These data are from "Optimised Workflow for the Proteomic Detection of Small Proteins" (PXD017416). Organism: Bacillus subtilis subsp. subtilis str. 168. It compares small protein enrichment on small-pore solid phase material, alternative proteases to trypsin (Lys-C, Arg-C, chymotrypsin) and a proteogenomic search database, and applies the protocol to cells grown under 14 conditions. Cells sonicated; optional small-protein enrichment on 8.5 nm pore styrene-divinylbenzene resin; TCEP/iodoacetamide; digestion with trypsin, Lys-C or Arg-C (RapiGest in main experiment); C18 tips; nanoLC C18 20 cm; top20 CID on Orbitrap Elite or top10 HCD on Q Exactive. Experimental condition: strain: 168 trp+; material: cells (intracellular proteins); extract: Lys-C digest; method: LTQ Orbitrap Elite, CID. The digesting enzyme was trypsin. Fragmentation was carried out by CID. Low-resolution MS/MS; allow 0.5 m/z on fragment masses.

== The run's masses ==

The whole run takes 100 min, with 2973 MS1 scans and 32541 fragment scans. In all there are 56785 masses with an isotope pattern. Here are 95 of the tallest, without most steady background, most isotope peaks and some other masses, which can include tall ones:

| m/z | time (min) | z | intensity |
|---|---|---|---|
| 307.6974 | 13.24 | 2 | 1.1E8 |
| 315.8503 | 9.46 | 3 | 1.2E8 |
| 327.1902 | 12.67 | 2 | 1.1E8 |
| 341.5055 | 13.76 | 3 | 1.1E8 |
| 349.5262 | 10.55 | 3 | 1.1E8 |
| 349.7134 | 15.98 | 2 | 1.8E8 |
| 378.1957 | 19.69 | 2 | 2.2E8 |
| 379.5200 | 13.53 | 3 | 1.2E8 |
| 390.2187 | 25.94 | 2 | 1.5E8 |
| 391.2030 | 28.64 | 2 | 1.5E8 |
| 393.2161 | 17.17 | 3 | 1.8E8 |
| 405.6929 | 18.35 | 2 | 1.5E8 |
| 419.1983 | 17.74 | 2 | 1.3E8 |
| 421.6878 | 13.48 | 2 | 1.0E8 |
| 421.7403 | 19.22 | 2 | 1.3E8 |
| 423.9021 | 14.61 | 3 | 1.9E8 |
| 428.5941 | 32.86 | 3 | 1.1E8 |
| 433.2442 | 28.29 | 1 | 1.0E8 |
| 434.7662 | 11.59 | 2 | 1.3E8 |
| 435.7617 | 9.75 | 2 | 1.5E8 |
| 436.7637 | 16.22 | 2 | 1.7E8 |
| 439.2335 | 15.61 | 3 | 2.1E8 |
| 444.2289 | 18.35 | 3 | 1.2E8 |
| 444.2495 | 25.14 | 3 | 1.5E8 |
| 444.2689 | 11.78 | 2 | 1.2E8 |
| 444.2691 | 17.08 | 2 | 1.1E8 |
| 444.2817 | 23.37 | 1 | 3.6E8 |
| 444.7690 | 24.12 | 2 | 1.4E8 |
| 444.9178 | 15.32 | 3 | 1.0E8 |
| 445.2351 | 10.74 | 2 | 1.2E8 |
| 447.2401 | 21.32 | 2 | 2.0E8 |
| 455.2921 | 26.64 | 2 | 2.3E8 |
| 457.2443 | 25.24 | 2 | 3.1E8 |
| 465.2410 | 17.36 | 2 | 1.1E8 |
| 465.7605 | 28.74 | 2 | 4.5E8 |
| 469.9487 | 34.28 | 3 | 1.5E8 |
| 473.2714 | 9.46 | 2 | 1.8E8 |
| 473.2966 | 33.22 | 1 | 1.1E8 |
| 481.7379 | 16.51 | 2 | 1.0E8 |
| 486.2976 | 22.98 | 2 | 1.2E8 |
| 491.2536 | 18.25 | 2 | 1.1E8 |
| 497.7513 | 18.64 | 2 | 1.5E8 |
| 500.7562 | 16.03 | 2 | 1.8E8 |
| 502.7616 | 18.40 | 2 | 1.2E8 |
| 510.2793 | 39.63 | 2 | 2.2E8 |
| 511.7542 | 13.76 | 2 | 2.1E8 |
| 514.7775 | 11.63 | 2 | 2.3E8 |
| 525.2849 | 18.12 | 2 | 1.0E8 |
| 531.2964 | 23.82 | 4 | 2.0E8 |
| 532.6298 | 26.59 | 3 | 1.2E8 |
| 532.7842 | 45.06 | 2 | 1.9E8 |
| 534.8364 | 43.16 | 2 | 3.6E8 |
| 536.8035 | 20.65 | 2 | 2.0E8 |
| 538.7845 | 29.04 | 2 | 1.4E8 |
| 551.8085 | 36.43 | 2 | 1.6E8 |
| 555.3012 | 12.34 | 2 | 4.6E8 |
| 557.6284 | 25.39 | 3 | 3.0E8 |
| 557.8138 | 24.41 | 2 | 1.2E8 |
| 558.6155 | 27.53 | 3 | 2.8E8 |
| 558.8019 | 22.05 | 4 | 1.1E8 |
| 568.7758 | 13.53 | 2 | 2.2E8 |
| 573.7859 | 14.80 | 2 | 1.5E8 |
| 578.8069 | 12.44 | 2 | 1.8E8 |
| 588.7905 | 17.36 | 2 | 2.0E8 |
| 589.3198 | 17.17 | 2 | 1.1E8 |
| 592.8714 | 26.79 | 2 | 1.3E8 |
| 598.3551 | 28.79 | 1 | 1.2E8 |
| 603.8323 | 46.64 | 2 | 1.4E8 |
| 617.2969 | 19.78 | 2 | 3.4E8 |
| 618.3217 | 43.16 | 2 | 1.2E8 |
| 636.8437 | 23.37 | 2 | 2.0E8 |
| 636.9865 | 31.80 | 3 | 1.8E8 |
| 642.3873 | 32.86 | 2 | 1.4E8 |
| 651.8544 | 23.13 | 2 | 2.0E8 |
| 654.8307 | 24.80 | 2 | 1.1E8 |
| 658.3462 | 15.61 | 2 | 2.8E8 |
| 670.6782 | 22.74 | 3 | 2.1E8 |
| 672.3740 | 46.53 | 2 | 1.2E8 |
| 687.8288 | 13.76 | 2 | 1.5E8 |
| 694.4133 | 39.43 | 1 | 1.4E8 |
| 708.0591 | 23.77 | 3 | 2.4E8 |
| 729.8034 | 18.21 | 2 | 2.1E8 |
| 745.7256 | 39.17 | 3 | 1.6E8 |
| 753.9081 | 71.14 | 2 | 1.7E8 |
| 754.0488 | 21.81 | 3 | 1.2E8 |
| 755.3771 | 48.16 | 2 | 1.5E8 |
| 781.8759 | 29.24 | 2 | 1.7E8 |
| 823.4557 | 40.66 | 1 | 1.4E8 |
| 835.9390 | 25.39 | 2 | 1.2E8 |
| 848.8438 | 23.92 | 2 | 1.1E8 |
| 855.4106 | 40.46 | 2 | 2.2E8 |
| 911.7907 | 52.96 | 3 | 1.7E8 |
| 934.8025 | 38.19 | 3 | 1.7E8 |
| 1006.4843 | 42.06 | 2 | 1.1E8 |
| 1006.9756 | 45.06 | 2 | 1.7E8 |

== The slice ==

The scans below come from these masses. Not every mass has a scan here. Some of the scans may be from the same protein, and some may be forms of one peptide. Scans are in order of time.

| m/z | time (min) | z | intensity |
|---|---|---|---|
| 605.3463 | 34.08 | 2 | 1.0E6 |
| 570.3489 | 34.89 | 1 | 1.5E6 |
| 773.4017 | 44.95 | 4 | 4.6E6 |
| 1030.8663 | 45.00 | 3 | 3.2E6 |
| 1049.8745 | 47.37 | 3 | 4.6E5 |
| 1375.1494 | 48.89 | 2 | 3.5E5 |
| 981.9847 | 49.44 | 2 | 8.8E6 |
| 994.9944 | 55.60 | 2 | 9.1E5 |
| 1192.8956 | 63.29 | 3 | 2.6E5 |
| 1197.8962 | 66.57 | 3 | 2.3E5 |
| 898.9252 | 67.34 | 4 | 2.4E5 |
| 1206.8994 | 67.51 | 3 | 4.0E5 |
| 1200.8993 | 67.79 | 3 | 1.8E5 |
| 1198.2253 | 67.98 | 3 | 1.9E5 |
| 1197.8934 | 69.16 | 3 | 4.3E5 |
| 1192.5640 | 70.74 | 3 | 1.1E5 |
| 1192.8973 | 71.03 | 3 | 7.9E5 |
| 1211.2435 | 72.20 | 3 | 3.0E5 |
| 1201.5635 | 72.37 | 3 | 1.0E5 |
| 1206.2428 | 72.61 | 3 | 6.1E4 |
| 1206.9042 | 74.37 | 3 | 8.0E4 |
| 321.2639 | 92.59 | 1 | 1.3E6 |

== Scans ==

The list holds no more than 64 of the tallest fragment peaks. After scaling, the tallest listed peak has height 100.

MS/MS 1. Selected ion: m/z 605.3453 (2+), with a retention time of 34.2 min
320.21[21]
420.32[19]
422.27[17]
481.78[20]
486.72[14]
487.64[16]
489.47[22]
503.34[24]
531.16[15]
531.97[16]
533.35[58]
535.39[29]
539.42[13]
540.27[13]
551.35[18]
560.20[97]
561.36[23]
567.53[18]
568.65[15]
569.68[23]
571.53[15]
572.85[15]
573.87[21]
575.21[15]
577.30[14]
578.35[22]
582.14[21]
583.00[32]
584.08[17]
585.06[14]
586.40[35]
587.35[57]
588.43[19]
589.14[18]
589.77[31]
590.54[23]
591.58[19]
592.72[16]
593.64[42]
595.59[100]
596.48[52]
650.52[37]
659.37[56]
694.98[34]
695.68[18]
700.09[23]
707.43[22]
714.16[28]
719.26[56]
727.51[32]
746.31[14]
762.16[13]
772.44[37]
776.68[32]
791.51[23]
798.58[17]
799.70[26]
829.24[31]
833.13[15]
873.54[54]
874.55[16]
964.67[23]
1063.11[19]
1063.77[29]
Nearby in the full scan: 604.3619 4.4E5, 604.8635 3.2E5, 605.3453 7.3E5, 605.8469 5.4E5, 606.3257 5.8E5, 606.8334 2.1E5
Interpreted peaks: 503.34 y4, 560.20 y5 +G, 659.37 y6 +V, 772.44 y7 +L, 873.54 y8 +T, 535.39 y10²⁺ +PV, 551.35 b6, 650.52 b7 +V, 707.43 b8 +G, 964.67 b10 +QE, 1063.77 b11 +V, 420.32 b5-H2O, 533.35 b6-H2O, 561.36 y5 isotope, 874.55 y8 isotope
Proposed sequence: (+26.02)-GGPVTLVGQEVK (75%)
Protein: Thiol peroxidase (tpx, P80864), if the peptide is right

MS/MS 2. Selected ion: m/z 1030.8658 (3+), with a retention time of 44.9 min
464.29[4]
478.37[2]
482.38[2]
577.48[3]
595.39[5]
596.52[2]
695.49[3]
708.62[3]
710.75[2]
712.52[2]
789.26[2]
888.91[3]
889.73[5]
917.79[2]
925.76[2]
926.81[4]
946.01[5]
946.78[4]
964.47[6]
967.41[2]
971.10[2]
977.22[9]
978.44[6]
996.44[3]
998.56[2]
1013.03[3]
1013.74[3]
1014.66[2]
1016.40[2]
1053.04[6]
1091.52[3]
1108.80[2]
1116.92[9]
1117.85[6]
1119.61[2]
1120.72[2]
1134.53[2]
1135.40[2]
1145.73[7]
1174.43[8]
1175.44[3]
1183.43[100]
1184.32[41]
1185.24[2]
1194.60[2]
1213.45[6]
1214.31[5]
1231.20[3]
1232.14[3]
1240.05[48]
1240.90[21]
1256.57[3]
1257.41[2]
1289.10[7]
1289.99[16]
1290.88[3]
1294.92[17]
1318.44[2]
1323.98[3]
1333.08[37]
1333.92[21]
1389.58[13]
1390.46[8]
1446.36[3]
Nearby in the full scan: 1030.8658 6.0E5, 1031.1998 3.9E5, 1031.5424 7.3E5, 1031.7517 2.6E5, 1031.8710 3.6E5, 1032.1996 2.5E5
Interpreted peaks: 964.47 y8, 1134.53 y20²⁺, 1183.43 y21²⁺ +P, 1240.05 y22²⁺ +I, 1289.10 y23²⁺ +V, 1333.08 y24²⁺ +S, 1389.58 y25²⁺ +I, 595.39 b6-H2O, 977.22 y17²⁺ or b19-H2O²⁺, 1174.43 y21-H2O²⁺ or y21-NH3²⁺, 596.52 b6-H2O isotope
Proposed sequence: VTIISVIPSIDTGVC(+57.02)DAQTRRFNEEAAK (90%)
Protein: Thiol peroxidase (tpx, P80864)

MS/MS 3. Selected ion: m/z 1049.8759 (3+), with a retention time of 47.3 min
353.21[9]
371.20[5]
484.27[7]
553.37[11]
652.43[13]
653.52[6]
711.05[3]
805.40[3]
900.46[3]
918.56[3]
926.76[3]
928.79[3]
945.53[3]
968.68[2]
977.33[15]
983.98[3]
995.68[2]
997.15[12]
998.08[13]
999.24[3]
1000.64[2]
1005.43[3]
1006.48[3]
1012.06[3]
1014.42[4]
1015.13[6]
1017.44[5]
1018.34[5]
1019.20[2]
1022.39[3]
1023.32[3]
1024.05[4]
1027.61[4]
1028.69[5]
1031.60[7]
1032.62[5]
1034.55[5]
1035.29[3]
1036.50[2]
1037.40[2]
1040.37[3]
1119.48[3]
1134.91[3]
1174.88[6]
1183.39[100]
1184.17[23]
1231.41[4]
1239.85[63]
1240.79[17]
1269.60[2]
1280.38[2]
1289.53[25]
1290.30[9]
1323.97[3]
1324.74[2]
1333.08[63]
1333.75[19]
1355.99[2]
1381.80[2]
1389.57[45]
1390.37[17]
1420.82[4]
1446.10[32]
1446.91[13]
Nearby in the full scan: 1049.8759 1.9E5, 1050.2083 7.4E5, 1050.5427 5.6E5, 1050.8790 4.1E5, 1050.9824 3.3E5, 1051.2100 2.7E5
Interpreted peaks: 1420.82 y12, 711.05 y12²⁺, 977.33 y17²⁺, 1034.55 y18²⁺ +D, 1183.39 y21²⁺ +PSI, 1239.85 y22²⁺ +I, 1289.53 y23²⁺ +V, 1333.08 y24²⁺ +S, 1389.57 y25²⁺ +I, 1446.10 y26²⁺ +I, 998.08 y27³⁺ +T, 371.20 b3 +(+57.02)-VTI, 484.27 b4 +I, 353.21 b3-H2O, 553.37 b5-H2O, 652.43 b6-H2O, 653.52 b6-H2O isotope
Proposed sequence: (+57.02)-VTIISVIPSIDTGVC(+57.02)DAQTRRFNEEAAK (35%)
Protein: Thiol peroxidase (tpx, P80864), if the peptide is right

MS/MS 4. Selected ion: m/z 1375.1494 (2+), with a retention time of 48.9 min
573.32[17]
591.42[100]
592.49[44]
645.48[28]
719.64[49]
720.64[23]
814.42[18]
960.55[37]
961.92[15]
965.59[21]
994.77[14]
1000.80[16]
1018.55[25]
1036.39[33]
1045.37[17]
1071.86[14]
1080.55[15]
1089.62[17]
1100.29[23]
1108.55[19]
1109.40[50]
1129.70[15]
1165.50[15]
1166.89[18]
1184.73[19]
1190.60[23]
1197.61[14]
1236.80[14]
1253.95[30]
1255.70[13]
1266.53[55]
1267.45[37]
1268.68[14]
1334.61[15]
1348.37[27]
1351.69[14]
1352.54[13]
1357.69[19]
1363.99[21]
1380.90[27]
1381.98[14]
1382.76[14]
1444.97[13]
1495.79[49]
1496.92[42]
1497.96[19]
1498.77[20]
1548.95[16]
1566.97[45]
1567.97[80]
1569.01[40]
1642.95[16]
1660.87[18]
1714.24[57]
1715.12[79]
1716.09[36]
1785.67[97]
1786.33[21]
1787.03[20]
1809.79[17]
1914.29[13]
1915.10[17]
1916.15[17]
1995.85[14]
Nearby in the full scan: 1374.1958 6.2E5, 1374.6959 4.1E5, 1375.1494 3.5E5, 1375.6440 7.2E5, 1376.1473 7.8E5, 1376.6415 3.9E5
Interpreted peaks: 719.64 y6, 960.55 y8 +QL, 1089.62 y9 +E, 1380.90 y11 +QY, 1495.79 y12 +D, 1566.97 y13 +A, 1714.24 y14 +F, 1914.29 y16 +EA, 1266.53 y22²⁺, 965.59 b9, 1036.39 b10 +A, 1660.87 b15, 1548.95 y13-H2O, 573.32 b5-H2O, 1018.55 b10-H2O, 1165.50 b11-H2O, 1351.69 b13-H2O, 591.42 y5 or b5, 720.64 y6 isotope, 1352.54 b13-H2O isotope, 1381.98 y11 isotope, 1496.92 y12 isotope, 1915.10 y16 isotope
Proposed sequence: SMWEGASSEAFADQYEQLKPSFIK (99%)
Protein: Protein YukE (yukE, C0SP85)

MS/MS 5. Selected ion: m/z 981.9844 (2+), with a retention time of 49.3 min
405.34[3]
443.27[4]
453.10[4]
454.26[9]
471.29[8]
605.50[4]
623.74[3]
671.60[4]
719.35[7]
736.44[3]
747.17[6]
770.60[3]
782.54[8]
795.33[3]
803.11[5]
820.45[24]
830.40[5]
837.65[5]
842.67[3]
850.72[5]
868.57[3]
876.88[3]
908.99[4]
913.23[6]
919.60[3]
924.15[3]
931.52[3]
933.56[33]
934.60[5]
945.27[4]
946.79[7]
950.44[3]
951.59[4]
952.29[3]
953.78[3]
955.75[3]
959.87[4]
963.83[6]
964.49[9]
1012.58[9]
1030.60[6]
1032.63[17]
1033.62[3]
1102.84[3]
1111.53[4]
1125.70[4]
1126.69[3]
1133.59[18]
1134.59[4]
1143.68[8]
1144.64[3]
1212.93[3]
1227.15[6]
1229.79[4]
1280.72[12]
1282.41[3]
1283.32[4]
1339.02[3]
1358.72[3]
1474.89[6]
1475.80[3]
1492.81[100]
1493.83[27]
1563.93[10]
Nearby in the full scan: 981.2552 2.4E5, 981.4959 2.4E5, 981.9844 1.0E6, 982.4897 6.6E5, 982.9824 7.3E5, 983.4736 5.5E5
Interpreted peaks: 405.34 y3 +EEK, 605.50 y5 +SL, 719.35 y6 +N, 820.45 y7 +T, 933.56 y8 +L, 1032.63 y9 +V, 1133.59 y10 +T, 1280.72 y11 +F, 1492.81 y13 +PD, 1563.93 y14 +A, 782.54 y14²⁺, 471.29 b5, 830.40 b8 +PDF, 931.52 b9 +T, 1030.60 b10 +V, 1143.68 b11 +L, 1358.72 b13 +TN, 1474.89 y13-H2O, 454.26 b5-NH3, 1012.58 b10-H2O, 1125.70 b11-H2O, 443.27 a5, 934.60 y8 isotope, 1033.62 y9 isotope, 1134.59 y10 isotope, 1144.64 b11 isotope, 1493.83 y13 isotope
Proposed sequence: VGDQAPDFTVLTNSLEEK (99%)
Protein: Thiol peroxidase (tpx, P80864)

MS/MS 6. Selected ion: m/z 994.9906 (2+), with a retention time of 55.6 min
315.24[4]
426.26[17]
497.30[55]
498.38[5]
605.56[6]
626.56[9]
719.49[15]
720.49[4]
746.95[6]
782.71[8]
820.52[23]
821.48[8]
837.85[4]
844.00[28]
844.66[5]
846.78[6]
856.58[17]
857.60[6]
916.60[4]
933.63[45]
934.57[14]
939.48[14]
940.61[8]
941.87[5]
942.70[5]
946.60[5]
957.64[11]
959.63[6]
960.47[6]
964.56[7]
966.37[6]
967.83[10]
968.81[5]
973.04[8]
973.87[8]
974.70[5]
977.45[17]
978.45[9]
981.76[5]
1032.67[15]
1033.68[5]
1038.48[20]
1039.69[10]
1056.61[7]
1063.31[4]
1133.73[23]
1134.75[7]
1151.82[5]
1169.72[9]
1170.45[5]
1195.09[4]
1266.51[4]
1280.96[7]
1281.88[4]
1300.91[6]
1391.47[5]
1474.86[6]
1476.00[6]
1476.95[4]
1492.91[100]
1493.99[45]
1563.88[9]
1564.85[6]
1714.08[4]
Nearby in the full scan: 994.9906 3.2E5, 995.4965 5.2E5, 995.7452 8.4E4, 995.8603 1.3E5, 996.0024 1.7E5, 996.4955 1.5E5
Compared with scan 5, the neutral mass is about 26.01 Da heavier. The peaks in common include scan 5's y6, y7, y8, y9, y10, y13, y14 and y14²⁺. Moved by the same mass: that scan's b5 to 497.30, b8 to 856.58, b9 to 957.64, b10 to 1056.61, b11 to 1169.72.
Interpreted peaks: 605.56 y5, 719.49 y6 +N, 820.52 y7 +T, 933.63 y8 +L, 1032.67 y9 +V, 1133.73 y10 +T, 1492.91 y13 +PDF, 746.95 y13²⁺, 1563.88 y14 +A, 782.71 y14²⁺, 846.78 y15²⁺ +Q, 426.26 b4, 497.30 b5 +A, 856.58 b8 +PDF, 957.64 b9 +T, 1056.61 b10 +V, 1169.72 b11 +L, 1714.08 b16, 916.60 y8-NH3, 1474.86 y13-H2O, 1476.00 y13-NH3, 939.48 b9-H2O, 1038.48 b10-H2O, 1151.82 b11-H2O, 498.38 b5 isotope, 720.49 y6 isotope, 821.48 y7 isotope, 857.60 b8 isotope, 934.57 y8 isotope, 940.61 b9-H2O isotope, 1033.68 y9 isotope, 1134.75 y10 isotope, 1476.95 y13-NH3 isotope, 1493.99 y13 isotope, 1564.85 y14 isotope
Proposed sequence: (+26.02)-VGDQAPDFTVLTNSLEEK (85%)
Protein: Thiol peroxidase (tpx, P80864)

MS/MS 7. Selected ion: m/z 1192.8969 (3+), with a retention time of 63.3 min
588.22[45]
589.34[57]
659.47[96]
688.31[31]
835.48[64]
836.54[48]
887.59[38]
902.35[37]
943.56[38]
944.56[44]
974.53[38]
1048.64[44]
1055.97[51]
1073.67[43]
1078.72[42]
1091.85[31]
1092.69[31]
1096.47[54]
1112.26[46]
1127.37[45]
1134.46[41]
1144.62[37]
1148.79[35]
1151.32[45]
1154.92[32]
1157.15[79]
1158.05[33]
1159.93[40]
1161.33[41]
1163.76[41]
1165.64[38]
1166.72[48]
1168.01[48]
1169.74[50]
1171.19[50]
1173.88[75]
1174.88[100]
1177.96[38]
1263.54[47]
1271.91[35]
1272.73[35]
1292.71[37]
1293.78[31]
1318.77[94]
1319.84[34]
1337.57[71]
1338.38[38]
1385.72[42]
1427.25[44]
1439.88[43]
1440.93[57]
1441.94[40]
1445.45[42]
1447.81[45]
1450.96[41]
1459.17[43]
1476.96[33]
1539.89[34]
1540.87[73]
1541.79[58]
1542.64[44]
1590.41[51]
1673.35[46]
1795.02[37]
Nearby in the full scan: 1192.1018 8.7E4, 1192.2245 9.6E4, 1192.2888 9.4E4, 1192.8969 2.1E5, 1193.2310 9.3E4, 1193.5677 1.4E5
Interpreted peaks: 588.22 y5, 659.47 y6 +A, 887.59 y8 +DI, 1318.77 y12, 1447.81 y13 +E, 974.53 y18²⁺, 1096.47 y20²⁺ +DQ, 688.31 b6, 1144.62 b10, 1272.73 b11 +Q, 1385.72 b12 +L, 1459.17 b26²⁺, 1319.84 y12 isotope
Proposed sequence: MSDLLQDVNQQLDQTANTLESTDQDIAN(+0.98)QIRG selected as M+1 (60%); else MSDLLQDVNQQLDQ(+0.98)TANTLESTDQDIAN(+0.98)QIRG (5%); else MSDLLQDVNQQLDQ(+0.98)TANTLESTDQDIANQ(+0.98)IRG (5%)
Protein: Protein YukE (yukE, C0SP85), if the peptide is right

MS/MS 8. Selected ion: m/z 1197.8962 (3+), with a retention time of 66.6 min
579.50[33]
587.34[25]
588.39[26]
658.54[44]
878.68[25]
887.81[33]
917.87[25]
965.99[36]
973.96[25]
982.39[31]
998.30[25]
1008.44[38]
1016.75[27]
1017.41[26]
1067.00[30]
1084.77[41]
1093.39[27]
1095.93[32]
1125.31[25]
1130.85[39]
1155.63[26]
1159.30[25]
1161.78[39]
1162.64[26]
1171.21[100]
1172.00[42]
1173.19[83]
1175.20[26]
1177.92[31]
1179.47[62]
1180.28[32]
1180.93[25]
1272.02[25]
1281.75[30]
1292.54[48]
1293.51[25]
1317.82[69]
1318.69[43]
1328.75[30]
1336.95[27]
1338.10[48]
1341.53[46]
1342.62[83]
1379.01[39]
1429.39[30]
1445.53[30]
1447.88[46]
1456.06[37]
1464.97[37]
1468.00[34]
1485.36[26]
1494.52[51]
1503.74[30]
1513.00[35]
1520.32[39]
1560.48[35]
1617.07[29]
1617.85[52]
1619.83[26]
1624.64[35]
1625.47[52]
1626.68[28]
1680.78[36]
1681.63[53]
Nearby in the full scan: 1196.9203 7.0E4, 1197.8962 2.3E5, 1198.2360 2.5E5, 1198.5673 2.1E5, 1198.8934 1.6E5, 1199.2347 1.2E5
Interpreted peaks: 587.34 y5, 658.54 y6 +A, 1130.85 y10, 1447.88 y13 +EST, 1338.10 y24²⁺, 965.99 b17²⁺, 1016.75 b18²⁺ +T, 1468.00 b26²⁺, 1560.48 b28²⁺ +AN, 1624.64 b29²⁺ +Q, 1680.78 b30²⁺ +I, 1328.75 y24-H2O²⁺, 1494.52 b27-H2O²⁺
Proposed sequence: M(+15.99)SDLLQDVNQQLDQTANTLESTDQ(+0.98)DIANQIRG (40%); else M(+15.99)SDLLQDVNQQLDQTANTLESTDQDIAN(+0.98)QIRG (10%); else M(+15.99)SDLLQDVNQQLDQTANTLESTDQDIANQ(+0.98)IRG (10%); else M(+15.99)SDLLQDVNQQLDQ(+0.98)TANTLESTDQDIANQIRG (5%)
The site of the modification is ambiguous.
Protein: Protein YukE (yukE, C0SP85), if the peptide is right

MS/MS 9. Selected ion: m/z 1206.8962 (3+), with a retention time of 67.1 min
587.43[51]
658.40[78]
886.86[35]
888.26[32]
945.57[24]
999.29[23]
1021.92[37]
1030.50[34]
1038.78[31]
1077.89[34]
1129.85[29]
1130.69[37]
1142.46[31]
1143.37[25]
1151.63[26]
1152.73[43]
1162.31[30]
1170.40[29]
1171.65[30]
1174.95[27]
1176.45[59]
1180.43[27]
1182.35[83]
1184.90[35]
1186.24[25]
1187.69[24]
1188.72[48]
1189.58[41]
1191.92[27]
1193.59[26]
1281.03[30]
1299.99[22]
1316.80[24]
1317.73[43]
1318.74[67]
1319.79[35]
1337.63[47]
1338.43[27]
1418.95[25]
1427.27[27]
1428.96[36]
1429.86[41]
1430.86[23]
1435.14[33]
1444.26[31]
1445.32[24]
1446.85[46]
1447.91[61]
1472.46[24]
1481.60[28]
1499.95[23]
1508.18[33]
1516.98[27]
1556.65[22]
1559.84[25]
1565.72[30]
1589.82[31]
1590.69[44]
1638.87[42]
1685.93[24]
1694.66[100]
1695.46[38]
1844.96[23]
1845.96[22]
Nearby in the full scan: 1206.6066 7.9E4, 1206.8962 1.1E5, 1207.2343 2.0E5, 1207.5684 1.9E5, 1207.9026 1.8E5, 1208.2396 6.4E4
Interpreted peaks: -
Proposed sequence: no peptide assigned

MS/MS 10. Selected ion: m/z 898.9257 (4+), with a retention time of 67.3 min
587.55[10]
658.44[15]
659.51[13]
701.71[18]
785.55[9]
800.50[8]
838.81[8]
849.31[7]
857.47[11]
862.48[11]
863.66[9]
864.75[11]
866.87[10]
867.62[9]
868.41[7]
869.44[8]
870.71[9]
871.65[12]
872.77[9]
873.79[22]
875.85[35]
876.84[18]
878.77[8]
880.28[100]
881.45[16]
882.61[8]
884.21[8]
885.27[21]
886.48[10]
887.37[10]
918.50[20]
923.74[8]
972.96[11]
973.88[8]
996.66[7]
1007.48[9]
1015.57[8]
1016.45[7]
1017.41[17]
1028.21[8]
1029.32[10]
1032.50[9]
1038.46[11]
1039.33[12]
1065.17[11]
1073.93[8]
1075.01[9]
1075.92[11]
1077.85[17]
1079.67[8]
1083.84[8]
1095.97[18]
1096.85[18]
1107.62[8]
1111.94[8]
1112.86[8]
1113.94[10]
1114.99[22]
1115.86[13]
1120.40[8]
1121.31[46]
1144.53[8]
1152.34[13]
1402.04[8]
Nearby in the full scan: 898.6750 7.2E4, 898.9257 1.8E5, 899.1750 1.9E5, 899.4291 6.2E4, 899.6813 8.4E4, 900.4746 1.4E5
Interpreted peaks: 658.44 y6, 1015.57 y9 +Q(+0.98)DI, 1038.46 y19²⁺, 1095.97 y20²⁺ +D, 918.50 b8, 1032.50 b9 +N, 869.44 y8-NH3, 1402.04 b25-H2O²⁺
Proposed sequence: M(+15.99)SDLLQDVNQQLDQTANTLESTDQ(+0.98)DIANQIRG selected as M+1 (45%); else M(+15.99)SDLLQDVNQ(+0.98)QLDQTANTLESTDQDIANQIRG selected as M+1 (25%)
Protein: Protein YukE (yukE, C0SP85), if the peptide is right

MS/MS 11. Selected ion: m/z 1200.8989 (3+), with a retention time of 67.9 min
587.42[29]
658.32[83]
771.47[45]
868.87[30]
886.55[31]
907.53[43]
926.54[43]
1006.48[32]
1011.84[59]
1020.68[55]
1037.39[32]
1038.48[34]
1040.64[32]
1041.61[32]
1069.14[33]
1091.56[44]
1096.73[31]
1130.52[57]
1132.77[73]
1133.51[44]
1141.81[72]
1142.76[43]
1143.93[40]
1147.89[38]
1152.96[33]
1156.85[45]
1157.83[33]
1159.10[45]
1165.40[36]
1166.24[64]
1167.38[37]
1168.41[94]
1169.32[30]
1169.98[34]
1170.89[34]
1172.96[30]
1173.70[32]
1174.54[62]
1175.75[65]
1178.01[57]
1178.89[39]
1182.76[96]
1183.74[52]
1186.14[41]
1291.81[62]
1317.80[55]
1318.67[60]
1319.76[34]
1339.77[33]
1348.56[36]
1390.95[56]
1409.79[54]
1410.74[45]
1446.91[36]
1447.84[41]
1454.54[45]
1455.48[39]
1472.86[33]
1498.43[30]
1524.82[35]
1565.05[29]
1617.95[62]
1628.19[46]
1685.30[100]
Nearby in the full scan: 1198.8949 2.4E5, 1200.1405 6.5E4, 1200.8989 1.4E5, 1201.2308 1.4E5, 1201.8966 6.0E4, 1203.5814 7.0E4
Interpreted peaks: -
Proposed sequence: none found

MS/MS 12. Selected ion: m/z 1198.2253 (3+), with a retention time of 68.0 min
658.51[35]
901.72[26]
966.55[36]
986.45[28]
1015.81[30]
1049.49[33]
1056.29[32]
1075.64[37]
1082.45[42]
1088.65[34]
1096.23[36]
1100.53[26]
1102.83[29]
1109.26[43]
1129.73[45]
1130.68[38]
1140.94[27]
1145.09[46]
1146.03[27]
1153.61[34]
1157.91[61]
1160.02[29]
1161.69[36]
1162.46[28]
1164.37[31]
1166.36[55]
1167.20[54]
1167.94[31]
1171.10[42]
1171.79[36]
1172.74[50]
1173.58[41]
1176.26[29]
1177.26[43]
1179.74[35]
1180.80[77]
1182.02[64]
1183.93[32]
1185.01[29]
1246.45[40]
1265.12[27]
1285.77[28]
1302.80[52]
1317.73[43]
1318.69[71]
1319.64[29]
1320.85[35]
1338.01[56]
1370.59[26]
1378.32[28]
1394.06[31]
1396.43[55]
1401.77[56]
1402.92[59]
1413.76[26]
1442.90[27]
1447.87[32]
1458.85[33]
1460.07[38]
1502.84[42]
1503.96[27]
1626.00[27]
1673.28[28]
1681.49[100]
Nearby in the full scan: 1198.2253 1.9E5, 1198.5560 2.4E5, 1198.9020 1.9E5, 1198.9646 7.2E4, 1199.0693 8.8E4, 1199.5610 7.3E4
Interpreted peaks: -
Proposed sequence: no reliable match

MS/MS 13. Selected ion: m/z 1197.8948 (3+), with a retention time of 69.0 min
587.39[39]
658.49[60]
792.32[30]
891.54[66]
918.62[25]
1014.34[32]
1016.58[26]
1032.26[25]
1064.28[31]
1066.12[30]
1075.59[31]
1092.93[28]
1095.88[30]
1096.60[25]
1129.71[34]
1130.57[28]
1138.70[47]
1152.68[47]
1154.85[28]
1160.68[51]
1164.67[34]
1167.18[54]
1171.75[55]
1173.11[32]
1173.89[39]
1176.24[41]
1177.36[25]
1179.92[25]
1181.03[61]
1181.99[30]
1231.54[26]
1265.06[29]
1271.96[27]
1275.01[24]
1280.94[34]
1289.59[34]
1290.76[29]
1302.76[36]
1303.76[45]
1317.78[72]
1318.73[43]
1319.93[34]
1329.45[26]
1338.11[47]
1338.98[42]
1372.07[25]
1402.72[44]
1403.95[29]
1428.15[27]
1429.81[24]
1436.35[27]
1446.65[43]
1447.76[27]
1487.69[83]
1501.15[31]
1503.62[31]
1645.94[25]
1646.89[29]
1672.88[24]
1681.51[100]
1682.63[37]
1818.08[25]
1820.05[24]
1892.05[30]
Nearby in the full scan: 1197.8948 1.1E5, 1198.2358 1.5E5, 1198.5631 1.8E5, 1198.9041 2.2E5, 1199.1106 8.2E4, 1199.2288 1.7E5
Interpreted peaks: 587.39 y5, 658.49 y6 +A, 1095.88 y20²⁺, 1152.68 y21²⁺ +L, 1280.94 y23²⁺ +QQ, 1338.11 y24²⁺ +N, 918.62 b8, 1160.68 b10 +NQ, 1016.58 b18²⁺, 1181.03 b21²⁺ +LES, 1503.62 b27²⁺, 1429.81 y13-H2O, 1064.28 b19-H2O²⁺, 1231.54 y11 or b22²⁺
Proposed sequence: M(+15.99)SDLLQDVNQQLDQTANTLESTDQ(+0.98)DIANQIRG (45%); else M(+15.99)SDLLQDVNQQLDQ(+0.98)TANTLESTDQDIANQIRG (10%); else M(+15.99)SDLLQDVNQQLDQTAN(+0.98)TLESTDQDIANQIRG (10%)
The site of the modification is ambiguous.
Protein: Protein YukE (yukE, C0SP85), if the peptide is right

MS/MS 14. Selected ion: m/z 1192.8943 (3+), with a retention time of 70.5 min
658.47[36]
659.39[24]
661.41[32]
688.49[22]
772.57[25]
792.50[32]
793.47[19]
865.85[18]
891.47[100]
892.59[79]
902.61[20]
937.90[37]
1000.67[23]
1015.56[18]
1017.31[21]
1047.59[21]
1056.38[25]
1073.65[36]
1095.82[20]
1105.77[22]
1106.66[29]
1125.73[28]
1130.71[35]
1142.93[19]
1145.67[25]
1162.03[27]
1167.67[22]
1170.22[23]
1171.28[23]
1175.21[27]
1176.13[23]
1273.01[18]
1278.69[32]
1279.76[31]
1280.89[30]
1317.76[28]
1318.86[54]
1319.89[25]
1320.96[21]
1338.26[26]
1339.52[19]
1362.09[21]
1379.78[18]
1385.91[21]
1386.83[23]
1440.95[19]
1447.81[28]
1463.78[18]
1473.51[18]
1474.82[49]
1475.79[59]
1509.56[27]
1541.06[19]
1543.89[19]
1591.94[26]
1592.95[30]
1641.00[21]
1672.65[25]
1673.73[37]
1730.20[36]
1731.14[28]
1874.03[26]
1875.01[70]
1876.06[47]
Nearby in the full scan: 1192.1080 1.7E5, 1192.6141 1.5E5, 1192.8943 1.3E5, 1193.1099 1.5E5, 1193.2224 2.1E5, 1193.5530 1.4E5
Interpreted peaks: 772.57 y7, 1015.56 y9 +QD, 1130.71 y10 +D, 1318.86 y12 +ST, 1447.81 y13 +E, 1338.26 y24²⁺, 1509.56 y27²⁺ +QDV, 688.49 b6, 902.61 b8 +DV, 1145.67 b10 +N(+0.98)Q, 1386.83 b12 +QL, 1673.73 b30²⁺, 1543.89 y14-NH3 or b28-H2O²⁺, 1319.89 y12 isotope
Proposed sequence: MSDLLQDVN(+0.98)QQLDQTANTLESTDQDIAN(+0.98)QIRG (20%); else MSDLLQDVN(+0.98)QQLDQTANTLESTDQDIANQ(+0.98)IRG (10%); else MSDLLQDVNQ(+0.98)QLDQTANTLESTDQDIAN(+0.98)QIRG (10%); else MSDLLQDVN(+0.98)QQLDQTANTLESTDQ(+0.98)DIANQIRG (10%)
The site of the modification is ambiguous.
Protein: Protein YukE (yukE, C0SP85), if the peptide is right

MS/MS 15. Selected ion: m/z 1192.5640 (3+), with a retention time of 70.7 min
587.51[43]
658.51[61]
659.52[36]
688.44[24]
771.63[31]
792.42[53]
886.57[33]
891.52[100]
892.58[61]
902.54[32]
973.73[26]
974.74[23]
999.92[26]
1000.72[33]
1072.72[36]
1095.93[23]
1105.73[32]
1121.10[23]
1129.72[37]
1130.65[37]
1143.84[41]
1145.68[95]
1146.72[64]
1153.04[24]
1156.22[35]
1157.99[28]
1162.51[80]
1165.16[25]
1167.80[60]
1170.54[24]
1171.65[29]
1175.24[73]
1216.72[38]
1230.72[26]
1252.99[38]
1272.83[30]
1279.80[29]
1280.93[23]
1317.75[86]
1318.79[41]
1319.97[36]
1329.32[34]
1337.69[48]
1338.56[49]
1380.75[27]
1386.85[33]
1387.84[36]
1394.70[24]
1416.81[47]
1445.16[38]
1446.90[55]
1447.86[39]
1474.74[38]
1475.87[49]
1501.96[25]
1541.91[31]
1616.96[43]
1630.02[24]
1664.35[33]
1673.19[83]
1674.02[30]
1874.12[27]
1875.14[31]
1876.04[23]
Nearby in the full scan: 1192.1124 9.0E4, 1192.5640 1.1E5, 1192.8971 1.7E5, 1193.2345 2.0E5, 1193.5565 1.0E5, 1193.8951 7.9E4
Interpreted peaks: 587.51 y5, 658.51 y6 +A, 771.63 y7 +I, 886.57 y8 +D, 1129.72 y10 +DQ, 1230.72 y11 +T, 1317.75 y12 +S, 1446.90 y13 +E, 1095.93 y20²⁺, 1153.04 y21²⁺ +L, 1216.72 y22²⁺ +Q, 1337.69 y24²⁺ +NQ, 1445.16 y26²⁺ +DV, 688.44 b6, 902.54 b8 +DV, 1630.02 b14, 1673.19 b30²⁺, 1121.10 b20-H2O²⁺, 1272.83 b11 or b23-H2O²⁺, 1318.79 y12 isotope, 1447.86 y13 isotope
Proposed sequence: MSDLLQDVNQQLDQ(+0.98)TANTLESTDQDIANQIRG (30%); else MSDLLQDVNQQLDQTAN(+0.98)TLESTDQDIANQIRG (25%); else MSDLLQDVNQQLDQTANTLESTDQ(+0.98)DIANQIRG (15%); else MSDLLQDVNQQ(+0.98)LDQTANTLESTDQDIANQIRG (10%)
The site of the modification is ambiguous.
Protein: Protein YukE (yukE, C0SP85), if the peptide is right

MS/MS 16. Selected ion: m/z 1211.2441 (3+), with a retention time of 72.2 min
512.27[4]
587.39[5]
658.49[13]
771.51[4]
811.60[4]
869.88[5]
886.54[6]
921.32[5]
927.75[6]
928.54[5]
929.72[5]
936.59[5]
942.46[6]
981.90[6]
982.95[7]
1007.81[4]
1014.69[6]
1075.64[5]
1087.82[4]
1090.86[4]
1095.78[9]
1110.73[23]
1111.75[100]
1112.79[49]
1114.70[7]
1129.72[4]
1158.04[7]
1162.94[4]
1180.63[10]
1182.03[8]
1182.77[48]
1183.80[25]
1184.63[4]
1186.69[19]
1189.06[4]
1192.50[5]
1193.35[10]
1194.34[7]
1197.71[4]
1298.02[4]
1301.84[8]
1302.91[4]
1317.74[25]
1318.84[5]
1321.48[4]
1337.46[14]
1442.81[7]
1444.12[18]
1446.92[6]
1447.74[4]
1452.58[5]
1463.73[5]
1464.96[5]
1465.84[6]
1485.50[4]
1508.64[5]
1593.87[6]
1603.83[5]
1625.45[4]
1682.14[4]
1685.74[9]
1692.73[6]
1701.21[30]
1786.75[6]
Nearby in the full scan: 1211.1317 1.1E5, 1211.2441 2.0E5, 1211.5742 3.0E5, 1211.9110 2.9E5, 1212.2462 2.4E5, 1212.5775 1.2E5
Interpreted peaks: 587.39 y5, 658.49 y6 +A, 771.51 y7 +I, 886.54 y8 +D, 1014.69 y9 +Q, 1129.72 y10 +D, 1317.74 y12 +ST, 1095.78 y20²⁺, 1337.46 y24²⁺, 1444.12 y26²⁺ +DV, 1442.81 b12, 1685.74 b14 +DQ, 1158.04 b20²⁺, 1701.21 b30²⁺, 1318.84 y12 isotope
Proposed sequence: (+57.02)-MSDLLQDVNQQLDQTANTLESTDQDIANQIRG (10%); else MSD(+57.02)LLQDVNQQLDQTANTLESTDQDIANQIRG (10%); else M(+57.02)SDLLQDVNQQLDQTANTLESTDQDIANQIRG (10%)
The site of the modification is ambiguous.
Protein: Protein YukE (yukE, C0SP85), if the peptide is right

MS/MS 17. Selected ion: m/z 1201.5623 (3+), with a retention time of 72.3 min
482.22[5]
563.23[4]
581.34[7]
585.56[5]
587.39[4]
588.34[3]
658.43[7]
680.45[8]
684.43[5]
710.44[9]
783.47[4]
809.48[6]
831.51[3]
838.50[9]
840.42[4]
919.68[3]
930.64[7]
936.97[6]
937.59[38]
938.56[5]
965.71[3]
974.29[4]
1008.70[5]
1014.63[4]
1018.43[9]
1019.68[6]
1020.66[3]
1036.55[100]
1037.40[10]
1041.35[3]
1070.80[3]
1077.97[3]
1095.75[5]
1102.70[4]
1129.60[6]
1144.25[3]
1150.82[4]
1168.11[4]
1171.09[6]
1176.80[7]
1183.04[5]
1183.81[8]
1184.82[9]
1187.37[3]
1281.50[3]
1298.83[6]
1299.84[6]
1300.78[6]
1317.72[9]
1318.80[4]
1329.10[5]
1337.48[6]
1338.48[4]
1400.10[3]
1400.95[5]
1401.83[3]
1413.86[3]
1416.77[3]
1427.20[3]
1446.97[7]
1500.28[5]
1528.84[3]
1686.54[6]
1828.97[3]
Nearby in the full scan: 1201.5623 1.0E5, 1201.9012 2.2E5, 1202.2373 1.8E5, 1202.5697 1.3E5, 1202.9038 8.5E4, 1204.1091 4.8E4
Interpreted peaks: 587.39 y5, 658.43 y6 +A, 1014.63 y9 +QDI, 1129.60 y10 +D, 1317.72 y12 +ST, 1446.97 y13 +E, 974.29 y18²⁺, 1095.75 y20²⁺ +DQ, 1337.48 y24²⁺, 831.51 b7, 930.64 b8 +V, 1413.86 b12, 1528.84 b13 +D, 1828.97 b16 +QTA, 1187.37 b21²⁺, 1416.77 b25²⁺, 1686.54 b30²⁺, 1299.84 y12-H2O, 1318.80 y12 isotope
Proposed sequence: (+27.99)-MSDLLQDVNQQLDQTANTLESTDQDIANQIRG (35%)
Protein: Protein YukE (yukE, C0SP85), if the peptide is right

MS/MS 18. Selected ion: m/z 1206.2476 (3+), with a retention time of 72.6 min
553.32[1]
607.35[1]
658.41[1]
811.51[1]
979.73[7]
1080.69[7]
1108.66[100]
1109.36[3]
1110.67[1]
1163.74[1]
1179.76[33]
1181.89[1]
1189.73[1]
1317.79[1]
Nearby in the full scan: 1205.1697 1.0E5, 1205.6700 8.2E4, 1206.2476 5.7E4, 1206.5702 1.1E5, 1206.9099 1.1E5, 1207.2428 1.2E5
Interpreted peaks: -
Proposed sequence: (+26.02)-M(+15.99)SDLLQDVNQQLDQTANTLESTDQDIANQIRG (25%)
Protein: Protein YukE (yukE, C0SP85), if the peptide is right

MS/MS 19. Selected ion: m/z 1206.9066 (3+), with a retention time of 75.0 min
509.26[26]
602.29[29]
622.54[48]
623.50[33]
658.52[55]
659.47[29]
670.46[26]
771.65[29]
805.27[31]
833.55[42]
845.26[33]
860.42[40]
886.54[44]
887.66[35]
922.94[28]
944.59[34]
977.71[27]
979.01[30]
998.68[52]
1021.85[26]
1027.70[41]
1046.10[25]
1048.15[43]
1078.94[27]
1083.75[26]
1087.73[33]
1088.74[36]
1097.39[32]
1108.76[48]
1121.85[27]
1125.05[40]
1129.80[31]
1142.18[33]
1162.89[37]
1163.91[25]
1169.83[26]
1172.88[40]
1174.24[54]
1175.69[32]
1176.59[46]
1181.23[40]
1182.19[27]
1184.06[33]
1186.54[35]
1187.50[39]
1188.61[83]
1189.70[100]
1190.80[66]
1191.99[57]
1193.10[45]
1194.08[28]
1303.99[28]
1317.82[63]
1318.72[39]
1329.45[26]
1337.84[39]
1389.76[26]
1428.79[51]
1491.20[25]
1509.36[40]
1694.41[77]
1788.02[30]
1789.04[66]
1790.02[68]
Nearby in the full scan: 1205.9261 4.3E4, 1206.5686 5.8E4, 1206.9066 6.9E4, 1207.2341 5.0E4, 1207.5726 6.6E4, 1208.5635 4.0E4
Interpreted peaks: -
Proposed sequence: no confident match

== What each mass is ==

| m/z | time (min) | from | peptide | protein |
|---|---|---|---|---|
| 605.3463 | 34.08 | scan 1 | (+26.02)-GGPVTLVGQEVK (uncertain) | tpx, if the peptide is right |
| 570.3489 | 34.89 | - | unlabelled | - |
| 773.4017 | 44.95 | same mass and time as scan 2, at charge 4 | VTIISVIPSIDTGVC(+57.02)DAQTRRFNEEAAK | tpx |
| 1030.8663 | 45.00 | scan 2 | VTIISVIPSIDTGVC(+57.02)DAQTRRFNEEAAK | tpx |
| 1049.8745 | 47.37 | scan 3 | (+57.02)-VTIISVIPSIDTGVC(+57.02)DAQTRRFNEEAAK (only a guess) | tpx, if the peptide is right |
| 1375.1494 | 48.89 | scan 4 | SMWEGASSEAFADQYEQLKPSFIK | yukE |
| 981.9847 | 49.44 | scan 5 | VGDQAPDFTVLTNSLEEK | tpx |
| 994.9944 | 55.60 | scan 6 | (+26.02)-VGDQAPDFTVLTNSLEEK | tpx |
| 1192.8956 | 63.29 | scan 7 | MSDLLQDVNQQLDQTANTLESTDQDIAN(+0.98)QIRG selected as M+1 (uncertain) | yukE, if the peptide is right |
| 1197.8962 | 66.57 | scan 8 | M(+15.99)SDLLQDVNQQLDQTANTLESTDQ(+0.98)DIANQIRG (only a guess) | yukE, if the peptide is right |
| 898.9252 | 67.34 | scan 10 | M(+15.99)SDLLQDVNQQLDQTANTLESTDQ(+0.98)DIANQIRG selected as M+1 (only a guess) | yukE, if the peptide is right |
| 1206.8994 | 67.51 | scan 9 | unlabelled | - |
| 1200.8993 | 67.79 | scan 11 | unlabelled | - |
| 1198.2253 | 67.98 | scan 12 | unlabelled | - |
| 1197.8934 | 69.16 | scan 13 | M(+15.99)SDLLQDVNQQLDQTANTLESTDQ(+0.98)DIANQIRG (only a guess) | yukE, if the peptide is right |
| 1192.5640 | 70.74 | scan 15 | MSDLLQDVNQQLDQ(+0.98)TANTLESTDQDIANQIRG (only a guess) | yukE, if the peptide is right |
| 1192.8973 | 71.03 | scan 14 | MSDLLQDVN(+0.98)QQLDQTANTLESTDQDIAN(+0.98)QIRG (only a guess) | yukE, if the peptide is right |
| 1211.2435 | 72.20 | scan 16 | (+57.02)-MSDLLQDVNQQLDQTANTLESTDQDIANQIRG (only a guess) | yukE, if the peptide is right |
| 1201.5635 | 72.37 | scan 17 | (+27.99)-MSDLLQDVNQQLDQTANTLESTDQDIANQIRG (only a guess) | yukE, if the peptide is right |
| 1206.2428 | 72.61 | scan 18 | (+26.02)-M(+15.99)SDLLQDVNQQLDQTANTLESTDQDIANQIRG (only a guess) | yukE, if the peptide is right |
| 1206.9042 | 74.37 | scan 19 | unlabelled | - |
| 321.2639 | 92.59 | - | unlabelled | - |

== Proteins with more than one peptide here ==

- Scans 2, 5 and 6: 2 peptides of Thiol peroxidase (tpx, P80864). These scans cover residues 20-37 and 46-73 of its 167 residues. Scans 1 and 3 may belong here too.